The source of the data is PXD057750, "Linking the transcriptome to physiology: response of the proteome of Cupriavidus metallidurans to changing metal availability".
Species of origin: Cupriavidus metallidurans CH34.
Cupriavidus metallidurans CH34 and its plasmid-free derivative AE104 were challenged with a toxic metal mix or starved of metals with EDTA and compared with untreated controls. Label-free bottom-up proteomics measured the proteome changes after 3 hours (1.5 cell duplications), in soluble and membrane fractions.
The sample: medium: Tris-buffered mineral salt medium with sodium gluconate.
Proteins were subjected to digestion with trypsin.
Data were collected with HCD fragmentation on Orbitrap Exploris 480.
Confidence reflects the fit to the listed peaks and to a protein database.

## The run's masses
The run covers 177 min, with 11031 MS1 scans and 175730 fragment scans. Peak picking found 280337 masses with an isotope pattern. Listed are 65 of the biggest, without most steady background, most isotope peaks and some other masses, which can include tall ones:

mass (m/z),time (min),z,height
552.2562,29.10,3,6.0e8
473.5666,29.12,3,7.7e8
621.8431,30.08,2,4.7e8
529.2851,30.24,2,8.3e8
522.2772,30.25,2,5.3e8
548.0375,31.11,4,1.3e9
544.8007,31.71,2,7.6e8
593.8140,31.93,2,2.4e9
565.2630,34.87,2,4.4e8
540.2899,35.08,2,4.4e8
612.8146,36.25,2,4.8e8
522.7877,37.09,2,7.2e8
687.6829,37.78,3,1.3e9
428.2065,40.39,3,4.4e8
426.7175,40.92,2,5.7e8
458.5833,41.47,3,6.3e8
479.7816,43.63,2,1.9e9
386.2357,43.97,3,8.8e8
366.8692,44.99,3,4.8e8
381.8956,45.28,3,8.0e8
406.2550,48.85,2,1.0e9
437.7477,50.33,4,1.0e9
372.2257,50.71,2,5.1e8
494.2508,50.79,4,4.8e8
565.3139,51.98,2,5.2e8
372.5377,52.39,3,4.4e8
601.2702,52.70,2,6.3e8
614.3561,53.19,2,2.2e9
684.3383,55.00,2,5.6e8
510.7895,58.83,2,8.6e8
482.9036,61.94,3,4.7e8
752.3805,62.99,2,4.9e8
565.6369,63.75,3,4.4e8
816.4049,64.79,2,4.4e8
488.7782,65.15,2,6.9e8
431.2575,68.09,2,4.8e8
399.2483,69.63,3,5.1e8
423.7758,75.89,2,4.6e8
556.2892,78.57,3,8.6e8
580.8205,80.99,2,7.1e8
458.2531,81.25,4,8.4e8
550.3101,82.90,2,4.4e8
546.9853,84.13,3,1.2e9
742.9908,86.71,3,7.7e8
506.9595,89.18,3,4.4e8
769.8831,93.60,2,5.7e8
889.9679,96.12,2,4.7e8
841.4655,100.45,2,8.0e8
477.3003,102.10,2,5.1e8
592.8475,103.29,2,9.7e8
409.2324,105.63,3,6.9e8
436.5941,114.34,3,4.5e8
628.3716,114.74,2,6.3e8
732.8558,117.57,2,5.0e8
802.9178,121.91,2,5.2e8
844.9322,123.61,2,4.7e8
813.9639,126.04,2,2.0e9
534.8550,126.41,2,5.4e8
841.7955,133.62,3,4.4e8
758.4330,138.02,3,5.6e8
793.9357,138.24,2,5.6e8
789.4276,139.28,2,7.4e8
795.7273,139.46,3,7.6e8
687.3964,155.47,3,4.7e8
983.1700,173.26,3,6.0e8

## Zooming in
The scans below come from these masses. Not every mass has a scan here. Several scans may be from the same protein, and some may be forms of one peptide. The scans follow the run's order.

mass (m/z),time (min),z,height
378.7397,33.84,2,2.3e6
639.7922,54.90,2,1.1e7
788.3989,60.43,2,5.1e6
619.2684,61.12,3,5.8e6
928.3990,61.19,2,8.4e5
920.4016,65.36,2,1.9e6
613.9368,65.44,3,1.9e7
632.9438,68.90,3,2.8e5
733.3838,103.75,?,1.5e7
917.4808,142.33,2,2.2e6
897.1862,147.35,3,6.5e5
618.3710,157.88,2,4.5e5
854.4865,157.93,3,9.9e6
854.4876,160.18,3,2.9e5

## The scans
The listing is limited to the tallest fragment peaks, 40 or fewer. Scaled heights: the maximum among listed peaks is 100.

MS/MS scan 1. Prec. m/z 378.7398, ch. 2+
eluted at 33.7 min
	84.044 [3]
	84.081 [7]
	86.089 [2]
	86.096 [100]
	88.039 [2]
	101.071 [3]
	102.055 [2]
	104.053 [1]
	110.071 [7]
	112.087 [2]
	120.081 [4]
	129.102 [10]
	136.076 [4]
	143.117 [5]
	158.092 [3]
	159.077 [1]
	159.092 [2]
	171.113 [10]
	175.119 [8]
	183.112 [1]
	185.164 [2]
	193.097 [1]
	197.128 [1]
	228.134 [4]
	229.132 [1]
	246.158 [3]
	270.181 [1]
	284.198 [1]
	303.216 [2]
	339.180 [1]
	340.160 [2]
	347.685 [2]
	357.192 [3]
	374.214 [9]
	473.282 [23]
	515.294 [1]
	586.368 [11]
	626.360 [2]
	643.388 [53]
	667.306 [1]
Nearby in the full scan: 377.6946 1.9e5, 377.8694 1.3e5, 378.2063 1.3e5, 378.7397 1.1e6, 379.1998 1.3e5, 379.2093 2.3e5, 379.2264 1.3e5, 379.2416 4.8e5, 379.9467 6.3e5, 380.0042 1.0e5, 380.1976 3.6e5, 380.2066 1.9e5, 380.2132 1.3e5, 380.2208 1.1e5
Leading candidate: IGIVQAR [confident, 99%]
Source protein: 6,7-dimethyl-8-ribityllumazine synthase (ribH, Q1LJV9)
Assignments:
84.044,imm. Q-NH3
86.096,imm. L/I
101.071,imm. Q
112.087,imm. R-NH3
143.117,a2
158.092,y1-NH3
171.113,b2
175.119,y1
228.134,int VQ
229.132,y2-NH3
246.158,y2
270.181,int GIV
284.198,b3
357.192,y3-NH3
374.214,y3
473.282,y4
586.368,y5
626.360,y6-NH3
643.388,y6

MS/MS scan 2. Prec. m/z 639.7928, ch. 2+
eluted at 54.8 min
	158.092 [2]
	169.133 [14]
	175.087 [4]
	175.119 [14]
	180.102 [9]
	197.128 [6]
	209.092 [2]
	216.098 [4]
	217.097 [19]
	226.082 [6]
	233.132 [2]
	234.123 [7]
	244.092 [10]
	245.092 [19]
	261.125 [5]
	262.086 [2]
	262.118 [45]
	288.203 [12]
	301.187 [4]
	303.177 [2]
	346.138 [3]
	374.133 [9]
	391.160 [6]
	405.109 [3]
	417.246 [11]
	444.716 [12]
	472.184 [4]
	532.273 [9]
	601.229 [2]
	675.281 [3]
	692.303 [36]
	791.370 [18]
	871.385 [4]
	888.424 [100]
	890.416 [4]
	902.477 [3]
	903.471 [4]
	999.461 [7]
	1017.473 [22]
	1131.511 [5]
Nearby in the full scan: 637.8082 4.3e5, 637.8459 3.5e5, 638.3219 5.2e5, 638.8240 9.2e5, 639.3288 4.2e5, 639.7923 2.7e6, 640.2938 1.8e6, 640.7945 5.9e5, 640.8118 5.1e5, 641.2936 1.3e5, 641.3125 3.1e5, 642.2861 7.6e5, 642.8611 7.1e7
Leading candidate: FNEPVC(+57.02)DELR [confident, 99%]
Source protein: 6,7-dimethyl-8-ribityllumazine synthase (ribH, Q1LJV9)
Assignments:
158.092,y1-NH3
169.133,int PV-CO
175.119,y1
197.128,int PV
216.098,int NE-CO
226.082,int NE-H2O
234.123,a2
244.092,int NE
245.092,b2-NH3
262.118,b2
288.203,y2
374.133,b3-NH3
391.160,b3
405.109,int C(+57.02)DE
417.246,y3
444.716,y7(2+)
472.184,int PVC(+57.02)D
532.273,y4
601.229,int PVC(+57.02)DE
675.281,y5-NH3
692.303,y5
791.370,y6
888.424,y7
999.461,y8-H2O
1017.473,y8
1131.511,y9

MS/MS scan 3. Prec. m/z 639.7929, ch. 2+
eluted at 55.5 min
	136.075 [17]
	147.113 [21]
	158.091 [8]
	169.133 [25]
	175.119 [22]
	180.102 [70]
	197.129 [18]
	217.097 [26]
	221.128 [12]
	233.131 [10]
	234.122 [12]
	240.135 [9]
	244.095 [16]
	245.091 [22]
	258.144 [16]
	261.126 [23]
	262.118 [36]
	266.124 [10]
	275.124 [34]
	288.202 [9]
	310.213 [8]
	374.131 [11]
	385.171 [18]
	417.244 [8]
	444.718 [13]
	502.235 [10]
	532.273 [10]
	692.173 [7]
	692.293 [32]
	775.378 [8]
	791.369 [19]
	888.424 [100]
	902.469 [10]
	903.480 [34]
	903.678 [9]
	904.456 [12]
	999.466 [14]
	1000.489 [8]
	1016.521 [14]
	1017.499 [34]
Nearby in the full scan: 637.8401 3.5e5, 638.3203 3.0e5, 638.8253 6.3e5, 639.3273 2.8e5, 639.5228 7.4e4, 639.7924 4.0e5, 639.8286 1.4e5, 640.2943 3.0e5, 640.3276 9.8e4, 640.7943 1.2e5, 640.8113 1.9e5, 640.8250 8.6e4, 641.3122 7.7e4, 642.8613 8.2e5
Same precursor as scan 2. The peaks in common include that scan's y1, y2, y3, y4, y5, y6, y7 and y7(2+).
Leading candidate: FNEPVC(+57.02)DELR [confident, 99%]
Source protein: 6,7-dimethyl-8-ribityllumazine synthase (ribH, Q1LJV9)
Assignments:
158.091,y1-NH3
175.119,y1
234.122,a2
245.091,b2-NH3
262.118,b2
288.202,y2
374.131,b3-NH3
417.244,y3
444.718,y7(2+)
532.273,y4
692.293,y5
791.369,y6
888.424,y7
999.466,y8-H2O

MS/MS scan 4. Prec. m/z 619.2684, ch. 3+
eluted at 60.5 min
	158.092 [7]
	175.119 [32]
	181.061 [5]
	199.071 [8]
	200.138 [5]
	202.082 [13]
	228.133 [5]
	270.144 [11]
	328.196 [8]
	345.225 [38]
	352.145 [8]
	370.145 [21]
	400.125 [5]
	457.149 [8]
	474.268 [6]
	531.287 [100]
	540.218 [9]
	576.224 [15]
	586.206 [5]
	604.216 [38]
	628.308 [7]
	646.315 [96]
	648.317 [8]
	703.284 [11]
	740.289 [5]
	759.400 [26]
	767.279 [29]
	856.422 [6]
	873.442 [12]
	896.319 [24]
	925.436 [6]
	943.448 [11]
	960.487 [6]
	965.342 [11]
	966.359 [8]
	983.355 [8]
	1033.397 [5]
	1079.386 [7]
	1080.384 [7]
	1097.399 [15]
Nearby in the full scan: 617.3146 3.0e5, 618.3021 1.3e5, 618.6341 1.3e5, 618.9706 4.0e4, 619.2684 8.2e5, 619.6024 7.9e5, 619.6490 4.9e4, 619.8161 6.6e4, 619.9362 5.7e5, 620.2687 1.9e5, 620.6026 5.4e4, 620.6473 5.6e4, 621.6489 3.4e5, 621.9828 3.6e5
Leading candidate: M(+15.99)DHGFYESNLDGEGLR [confident, 99%]
Source protein: 6,7-dimethyl-8-ribityllumazine synthase (ribH, Q1LJV9)
Assignments:
158.092,y1-NH3
175.119,y1
199.071,b2-CH4SO
200.138,int NL-CO
202.082,int SN
228.133,int NL
328.196,y3-NH3
345.225,y3
400.125,b3
457.149,b4
474.268,y4
531.287,y5
540.218,b5-CH4SO
576.224,a5
586.206,b5-H2O
604.216,b5
628.308,y6-H2O
646.315,y6
703.284,b6-CH4SO
759.400,y7
767.279,b6
856.422,y8-NH3
873.442,y8
896.319,b7
943.448,y9-NH3
965.342,b8-H2O
983.355,b8
1033.397,b9-CH4SO
1079.386,b9-H2O
1080.384,b9-NH3
1097.399,b9

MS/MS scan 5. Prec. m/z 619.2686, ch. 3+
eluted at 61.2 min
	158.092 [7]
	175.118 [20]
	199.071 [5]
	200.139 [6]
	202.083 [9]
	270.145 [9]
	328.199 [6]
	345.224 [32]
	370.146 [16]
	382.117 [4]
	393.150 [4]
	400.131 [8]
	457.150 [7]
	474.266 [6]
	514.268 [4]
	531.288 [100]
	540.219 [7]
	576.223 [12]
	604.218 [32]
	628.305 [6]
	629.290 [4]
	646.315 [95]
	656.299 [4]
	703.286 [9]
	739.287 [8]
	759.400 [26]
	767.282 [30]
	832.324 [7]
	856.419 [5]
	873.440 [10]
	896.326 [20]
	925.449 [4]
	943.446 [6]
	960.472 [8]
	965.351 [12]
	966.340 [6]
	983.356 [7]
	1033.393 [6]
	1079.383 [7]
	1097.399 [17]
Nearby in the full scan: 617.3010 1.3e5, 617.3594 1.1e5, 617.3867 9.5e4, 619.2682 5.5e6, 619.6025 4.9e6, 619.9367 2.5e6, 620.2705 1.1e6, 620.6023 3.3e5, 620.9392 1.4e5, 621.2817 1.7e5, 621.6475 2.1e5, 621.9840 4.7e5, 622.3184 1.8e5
Same precursor as scan 4. Recurring here: scan 4's b9, y1, y3, y4, y5, y6, y7 and y8.
Leading candidate: M(+15.99)DHGFYESNLDGEGLR [confident, 99%]
Source protein: 6,7-dimethyl-8-ribityllumazine synthase (ribH, Q1LJV9)
Assignments:
158.092,y1-NH3
175.118,y1
199.071,b2-CH4SO
202.083,int SN
328.199,y3-NH3
345.224,y3
382.117,b3-H2O
393.150,b4-CH4SO
400.131,b3
457.150,b4
474.266,y4
531.288,y5
540.219,b5-CH4SO
576.223,a5
604.218,b5
628.305,y6-H2O
629.290,y6-NH3
646.315,y6
703.286,b6-CH4SO
739.287,a6
759.400,y7
767.282,b6
832.324,b7-CH4SO
856.419,y8-NH3
873.440,y8
896.326,b7
943.446,y9-NH3
960.472,y9
965.351,b8-H2O
983.356,b8
1033.393,b9-CH4SO
1079.383,b9-H2O
1097.399,b9

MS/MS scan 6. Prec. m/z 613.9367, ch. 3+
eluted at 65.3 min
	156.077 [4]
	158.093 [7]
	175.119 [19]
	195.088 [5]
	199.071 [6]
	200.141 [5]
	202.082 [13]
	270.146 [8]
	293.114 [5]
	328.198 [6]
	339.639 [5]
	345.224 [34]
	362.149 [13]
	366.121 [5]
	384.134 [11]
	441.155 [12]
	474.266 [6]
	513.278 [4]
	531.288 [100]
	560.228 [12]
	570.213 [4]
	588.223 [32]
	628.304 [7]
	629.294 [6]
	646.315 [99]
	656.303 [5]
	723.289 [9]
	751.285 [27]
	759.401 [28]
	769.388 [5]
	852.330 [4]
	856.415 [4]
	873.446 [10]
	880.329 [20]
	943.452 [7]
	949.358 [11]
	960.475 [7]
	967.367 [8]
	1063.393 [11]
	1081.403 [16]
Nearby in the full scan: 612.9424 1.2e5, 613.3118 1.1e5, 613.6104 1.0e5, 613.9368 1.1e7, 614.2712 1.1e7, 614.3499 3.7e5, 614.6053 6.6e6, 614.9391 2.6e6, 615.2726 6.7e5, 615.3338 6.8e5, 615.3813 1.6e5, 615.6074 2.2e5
Against scan 4, the neutral mass is about 16.00 Da lighter. Recurring here: scan 4's y1, y3, y4, y5, y6, y7 and y8. Shifted by that mass: that scan's b3 to 384.134, b4 to 441.155, b5 to 588.223, b6 to 751.285, b7 to 880.329.
Leading candidate: MDHGFYESNLDGEGLR [confident, 99%]
Source protein: 6,7-dimethyl-8-ribityllumazine synthase (ribH, Q1LJV9)
Assignments:
158.093,y1-NH3
175.119,y1
195.088,int HG
202.082,int SN
293.114,int YE
328.198,y3-NH3
345.224,y3
366.121,b3-H2O
384.134,b3
441.155,b4
474.266,y4
513.278,y5-H2O
531.288,y5
560.228,a5
570.213,b5-H2O
588.223,b5
628.304,y6-H2O
629.294,y6-NH3
646.315,y6
723.289,a6
751.285,b6
759.401,y7
852.330,a7
856.415,y8-NH3
873.446,y8
880.329,b7
943.452,y9-NH3
949.358,b8-H2O
960.475,y9
967.367,b8
1063.393,b9-H2O
1081.403,b9

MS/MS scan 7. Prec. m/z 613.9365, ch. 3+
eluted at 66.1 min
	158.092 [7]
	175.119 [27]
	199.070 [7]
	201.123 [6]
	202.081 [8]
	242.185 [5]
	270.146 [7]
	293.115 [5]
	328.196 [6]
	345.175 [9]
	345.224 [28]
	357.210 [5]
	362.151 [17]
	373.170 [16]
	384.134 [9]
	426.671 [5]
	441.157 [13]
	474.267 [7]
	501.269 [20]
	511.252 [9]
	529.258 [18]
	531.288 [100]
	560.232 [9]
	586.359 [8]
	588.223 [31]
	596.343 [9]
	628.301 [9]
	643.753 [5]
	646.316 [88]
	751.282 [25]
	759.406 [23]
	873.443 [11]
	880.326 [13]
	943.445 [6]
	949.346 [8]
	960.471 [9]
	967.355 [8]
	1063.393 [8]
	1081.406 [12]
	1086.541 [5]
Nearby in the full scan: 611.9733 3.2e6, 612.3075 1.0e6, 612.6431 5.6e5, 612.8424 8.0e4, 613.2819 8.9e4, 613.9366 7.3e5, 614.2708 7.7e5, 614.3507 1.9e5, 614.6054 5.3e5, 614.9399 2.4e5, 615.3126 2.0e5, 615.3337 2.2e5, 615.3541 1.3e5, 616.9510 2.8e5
Same precursor as scan 6. The peaks in common include that scan's y1, y3, y4, y5, y6, y7, y8 and y9.
Leading candidate: MDHGFYESNLDGEGLR [confident, 99%]
Source protein: 6,7-dimethyl-8-ribityllumazine synthase (ribH, Q1LJV9)
Assignments:
158.092,y1-NH3
175.119,y1
202.081,int SN
293.115,int YE
328.196,y3-NH3
345.224,y3
384.134,b3
441.157,b4
474.267,y4
531.288,y5
560.232,a5
588.223,b5
628.301,y6-H2O
646.316,y6
751.282,b6
759.406,y7
873.443,y8
880.326,b7
943.445,y9-NH3
949.346,b8-H2O
960.471,y9
967.355,b8
1063.393,b9-H2O
1081.406,b9

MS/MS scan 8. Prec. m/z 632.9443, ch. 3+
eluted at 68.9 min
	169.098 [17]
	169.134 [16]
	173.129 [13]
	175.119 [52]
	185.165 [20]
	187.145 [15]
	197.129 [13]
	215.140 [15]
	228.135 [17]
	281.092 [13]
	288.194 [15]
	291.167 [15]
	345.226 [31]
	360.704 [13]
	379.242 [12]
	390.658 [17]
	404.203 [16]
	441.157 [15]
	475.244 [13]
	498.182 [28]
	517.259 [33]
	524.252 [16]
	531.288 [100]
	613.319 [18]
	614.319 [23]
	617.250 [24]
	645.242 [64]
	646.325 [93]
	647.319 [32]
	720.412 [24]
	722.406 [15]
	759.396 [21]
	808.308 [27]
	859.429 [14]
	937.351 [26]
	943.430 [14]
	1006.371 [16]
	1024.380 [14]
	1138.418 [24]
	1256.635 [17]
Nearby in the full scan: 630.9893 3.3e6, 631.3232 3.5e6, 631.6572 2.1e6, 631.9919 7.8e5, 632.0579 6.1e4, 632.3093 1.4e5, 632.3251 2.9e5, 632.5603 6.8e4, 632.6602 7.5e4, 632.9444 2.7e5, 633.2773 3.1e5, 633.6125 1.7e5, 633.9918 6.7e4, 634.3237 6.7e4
Leading candidate: (+57.02)-MDHGFYESNLDGEGLR [doubtful, 35%]; or MDH(+57.02)GFYESNLDGEGLR [doubtful, 30%]
Too few site-determining ions to place the modification firmly.
Source protein: 6,7-dimethyl-8-ribityllumazine synthase (ribH, Q1LJV9), if the peptide is right
Assignments, assuming the first:
175.119,y1
228.135,int NL
345.226,y3
441.157,b3
498.182,b4
531.288,y5
617.250,b10-H2O(2+)
645.242,b5
646.325,y6
759.396,y7
808.308,b6
937.351,b7
943.430,y9-NH3
1006.371,b8-H2O
1024.380,b8
1138.418,b9

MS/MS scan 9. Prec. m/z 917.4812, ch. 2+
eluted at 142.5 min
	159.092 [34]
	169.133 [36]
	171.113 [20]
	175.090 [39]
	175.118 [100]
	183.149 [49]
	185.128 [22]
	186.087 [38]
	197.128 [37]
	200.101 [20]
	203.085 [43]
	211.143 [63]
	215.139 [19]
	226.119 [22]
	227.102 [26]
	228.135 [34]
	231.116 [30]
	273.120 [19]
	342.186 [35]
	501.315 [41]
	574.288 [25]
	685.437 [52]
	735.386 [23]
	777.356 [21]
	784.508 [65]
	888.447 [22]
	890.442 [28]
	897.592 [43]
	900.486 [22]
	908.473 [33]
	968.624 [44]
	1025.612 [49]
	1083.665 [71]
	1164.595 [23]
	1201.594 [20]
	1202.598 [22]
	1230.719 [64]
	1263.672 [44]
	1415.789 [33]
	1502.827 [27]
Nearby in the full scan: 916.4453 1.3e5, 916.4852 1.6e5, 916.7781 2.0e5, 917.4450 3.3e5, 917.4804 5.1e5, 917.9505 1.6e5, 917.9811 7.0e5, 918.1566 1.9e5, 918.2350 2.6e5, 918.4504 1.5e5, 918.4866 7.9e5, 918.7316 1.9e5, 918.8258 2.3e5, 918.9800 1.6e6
Leading candidate: MAESGQFDALVALGAVVR [confident, 99%]
Source protein: 6,7-dimethyl-8-ribityllumazine synthase (ribH, Q1LJV9)
Assignments:
171.113,int VA
175.090,a2
175.118,y1
185.128,int AL
186.087,int GQ
203.085,b2
228.135,int GAV
273.120,int SGQ
501.315,y5
685.437,y7
784.508,y8
897.592,y9
908.473,precursor-H2O(2+)
968.624,y10
1083.665,y11
1230.719,y12
1415.789,y14
1502.827,y15

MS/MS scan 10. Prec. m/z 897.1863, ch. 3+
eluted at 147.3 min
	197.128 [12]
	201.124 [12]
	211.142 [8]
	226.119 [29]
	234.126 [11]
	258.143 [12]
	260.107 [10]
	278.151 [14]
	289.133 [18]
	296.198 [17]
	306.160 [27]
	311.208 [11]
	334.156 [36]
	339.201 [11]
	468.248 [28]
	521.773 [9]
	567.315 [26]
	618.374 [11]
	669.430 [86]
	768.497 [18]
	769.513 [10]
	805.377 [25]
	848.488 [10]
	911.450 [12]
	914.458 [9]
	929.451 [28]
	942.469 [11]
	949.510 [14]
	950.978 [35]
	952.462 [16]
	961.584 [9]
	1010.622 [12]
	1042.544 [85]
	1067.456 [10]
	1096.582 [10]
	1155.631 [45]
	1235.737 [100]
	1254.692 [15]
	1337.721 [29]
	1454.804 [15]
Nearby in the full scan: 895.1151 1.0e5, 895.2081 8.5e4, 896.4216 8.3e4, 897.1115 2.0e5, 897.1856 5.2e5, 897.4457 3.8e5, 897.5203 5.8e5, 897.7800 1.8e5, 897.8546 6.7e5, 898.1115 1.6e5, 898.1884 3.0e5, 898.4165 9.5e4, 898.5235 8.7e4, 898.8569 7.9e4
Leading candidate: KLGVEGEDTLLVTVPGALEVPLALQK [fairly confident, 90%]
Source protein: 6,7-dimethyl-8-ribityllumazine synthase (ribH, Q1LJV9)
Assignments:
197.128,int VP
201.124,int VT
211.142,int PL
226.119,int PGA
258.143,y2-NH3
339.201,int PGAL
468.248,int PGALE
521.773,b10(2+)
567.315,b6-NH3
618.374,y12(2+)
669.430,y6
768.497,y7
911.450,b9-H2O
929.451,b9
1010.622,y9
1042.544,b10
1155.631,b11
1235.737,y12
1254.692,b12
1337.721,b13-H2O
1454.804,b14

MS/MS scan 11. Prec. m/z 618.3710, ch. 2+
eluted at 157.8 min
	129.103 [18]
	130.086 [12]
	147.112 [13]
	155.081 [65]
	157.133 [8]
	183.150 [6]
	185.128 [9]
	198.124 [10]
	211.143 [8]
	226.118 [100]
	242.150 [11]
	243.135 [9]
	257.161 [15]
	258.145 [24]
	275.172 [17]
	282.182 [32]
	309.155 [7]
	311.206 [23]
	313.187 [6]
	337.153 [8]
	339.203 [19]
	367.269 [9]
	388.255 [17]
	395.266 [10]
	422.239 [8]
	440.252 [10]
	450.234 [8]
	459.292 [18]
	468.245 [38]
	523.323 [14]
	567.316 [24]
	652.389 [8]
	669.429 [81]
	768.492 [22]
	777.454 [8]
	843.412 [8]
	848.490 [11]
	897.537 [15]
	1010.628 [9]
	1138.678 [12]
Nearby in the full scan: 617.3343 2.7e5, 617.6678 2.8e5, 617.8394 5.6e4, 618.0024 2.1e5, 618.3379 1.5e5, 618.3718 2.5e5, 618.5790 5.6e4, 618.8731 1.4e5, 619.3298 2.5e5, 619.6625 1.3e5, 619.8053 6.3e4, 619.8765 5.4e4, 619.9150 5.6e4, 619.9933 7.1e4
Compared with scan 10, the neutral mass is about 1453.81 Da lighter. Recurring here: scan 10's y6, y7 and y9.
Leading candidate: PGALEVPLALQK [confident, 99%]
Source protein: 6,7-dimethyl-8-ribityllumazine synthase (ribH, Q1LJV9)
Assignments:
129.103,y1-H2O
130.086,y1-NH3
147.112,y1
155.081,b2
157.133,int AL-CO
183.150,int PL-CO
185.128,int AL
198.124,a3
211.143,int PL
226.118,b3
242.150,int LQ
243.135,int LE
257.161,y2-H2O
258.145,y2-NH3
275.172,y2
282.182,int PLA
311.206,a4
313.187,int ALQ
339.203,b4
388.255,y3
395.266,int PLAL
440.252,a5
450.234,b5-H2O
459.292,y4
468.245,b5
523.323,int PLALQ
567.316,b6
669.429,y6
768.492,y7
777.454,b8
848.490,b9
897.537,y8
1010.628,y9
1138.678,y11

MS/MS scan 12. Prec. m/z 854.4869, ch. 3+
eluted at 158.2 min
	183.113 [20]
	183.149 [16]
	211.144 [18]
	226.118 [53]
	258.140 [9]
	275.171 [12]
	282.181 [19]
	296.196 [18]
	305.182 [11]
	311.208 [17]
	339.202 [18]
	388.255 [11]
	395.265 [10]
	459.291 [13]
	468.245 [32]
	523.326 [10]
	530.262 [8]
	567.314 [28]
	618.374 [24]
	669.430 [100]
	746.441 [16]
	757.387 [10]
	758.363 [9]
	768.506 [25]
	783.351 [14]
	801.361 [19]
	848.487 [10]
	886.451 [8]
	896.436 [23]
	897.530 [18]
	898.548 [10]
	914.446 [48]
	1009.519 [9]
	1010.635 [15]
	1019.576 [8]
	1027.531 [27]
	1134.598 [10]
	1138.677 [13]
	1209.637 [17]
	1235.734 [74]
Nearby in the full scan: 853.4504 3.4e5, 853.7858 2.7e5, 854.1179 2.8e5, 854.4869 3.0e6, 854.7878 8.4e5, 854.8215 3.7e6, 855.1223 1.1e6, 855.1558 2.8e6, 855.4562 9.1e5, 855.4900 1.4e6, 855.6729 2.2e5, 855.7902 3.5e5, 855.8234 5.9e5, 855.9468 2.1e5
Against scan 10, this peptide measures about 128.10 Da lighter. The peaks in common include scan 10's y6, y7, y9, y12 and y12(2+). Shifted by that mass: scan 10's b9 to 801.361 (b8 here), b10 to 914.446 (b9 here), b11 to 1027.531 (b10 here).
Leading candidate: LGVEGEDTLLVTVPGALEVPLALQK [confident, 99%]
Source protein: 6,7-dimethyl-8-ribityllumazine synthase (ribH, Q1LJV9)
Assignments:
183.149,int PL-CO
211.144,int PL
226.118,int PGA
275.171,y2
282.181,int PLA
339.202,int PGAL
388.255,y3
395.265,int PLAL
459.291,y4
468.245,int PGALE
523.326,int PLALQ
567.314,int PGALEV
618.374,y12(2+)
669.430,y6
768.506,y7
783.351,b8-H2O
801.361,b8
848.487,precursor-H2O(3+)
886.451,a9
896.436,b9-H2O
897.530,y8
914.446,b9
1009.519,b10-H2O
1010.635,y9
1027.531,b10
1138.677,y11
1209.637,b12-H2O
1235.734,y12
Probable second peptide in the scan: TGEWVLAIGSPFGLDSSVTAGIVSAK (3+, m/z 854.79): y3 305.182, y8 746.441, b7 757.387, y11 1019.576, y12 1134.598

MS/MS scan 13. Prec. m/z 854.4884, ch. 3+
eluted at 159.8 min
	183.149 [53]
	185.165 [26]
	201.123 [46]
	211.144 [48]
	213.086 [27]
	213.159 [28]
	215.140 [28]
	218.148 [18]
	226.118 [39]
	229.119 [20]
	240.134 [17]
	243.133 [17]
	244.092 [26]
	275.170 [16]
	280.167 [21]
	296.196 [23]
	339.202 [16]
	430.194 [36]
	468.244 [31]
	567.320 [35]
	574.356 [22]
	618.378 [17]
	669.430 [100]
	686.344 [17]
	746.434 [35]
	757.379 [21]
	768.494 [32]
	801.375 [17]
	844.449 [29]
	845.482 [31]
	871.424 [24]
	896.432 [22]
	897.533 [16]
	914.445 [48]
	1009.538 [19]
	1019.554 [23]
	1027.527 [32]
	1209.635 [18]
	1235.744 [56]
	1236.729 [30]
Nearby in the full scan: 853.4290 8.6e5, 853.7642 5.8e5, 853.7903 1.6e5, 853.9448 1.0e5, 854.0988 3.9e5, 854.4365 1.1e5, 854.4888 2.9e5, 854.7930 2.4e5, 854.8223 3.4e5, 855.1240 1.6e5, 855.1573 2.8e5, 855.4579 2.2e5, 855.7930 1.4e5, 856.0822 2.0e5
The same precursor as scan 12, but 2 min later. Recurring here: that scan's b9, b10, y2, y6, y7, y8, y12 and y12(2+).
Leading candidate: LGVEGEDTLLVTVPGALEVPLALQK [fairly confident, 90%]
Source protein: 6,7-dimethyl-8-ribityllumazine synthase (ribH, Q1LJV9)
Assignments:
226.118,int PGA
275.170,y2
339.202,int PGAL
468.244,int PGALE
618.378,y12(2+)
669.430,y6
768.494,y7
801.375,b8
896.432,b9-H2O
897.533,y8
914.445,b9
1009.538,b10-H2O
1027.527,b10
1209.635,b12-H2O
1235.744,y12

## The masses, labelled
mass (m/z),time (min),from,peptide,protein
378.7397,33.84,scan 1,IGIVQAR,ribH
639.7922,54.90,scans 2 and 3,FNEPVC(+57.02)DELR,ribH
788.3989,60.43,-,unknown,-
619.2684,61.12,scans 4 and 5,M(+15.99)DHGFYESNLDGEGLR,ribH
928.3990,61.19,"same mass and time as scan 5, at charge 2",M(+15.99)DHGFYESNLDGEGLR,ribH
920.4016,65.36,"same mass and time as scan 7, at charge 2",MDHGFYESNLDGEGLR,ribH
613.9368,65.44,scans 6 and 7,MDHGFYESNLDGEGLR,ribH
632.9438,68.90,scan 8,(+57.02)-MDHGFYESNLDGEGLR (only a guess),"ribH, if the peptide is right"
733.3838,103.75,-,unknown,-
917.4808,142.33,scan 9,MAESGQFDALVALGAVVR,ribH
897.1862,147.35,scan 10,KLGVEGEDTLLVTVPGALEVPLALQK,ribH
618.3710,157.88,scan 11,PGALEVPLALQK,ribH
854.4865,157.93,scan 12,LGVEGEDTLLVTVPGALEVPLALQK,ribH
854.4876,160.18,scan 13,LGVEGEDTLLVTVPGALEVPLALQK,ribH

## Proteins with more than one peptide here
- Scans 1, 2, 3, 4, 5, 6, 7, 9, 10, 11, 12 and 13: 7 peptides of 6,7-dimethyl-8-ribityllumazine synthase (ribH, Q1LJV9). These scans cover residues 1-33 and 42-85 of its 169 residues. Scan 8 may belong here too.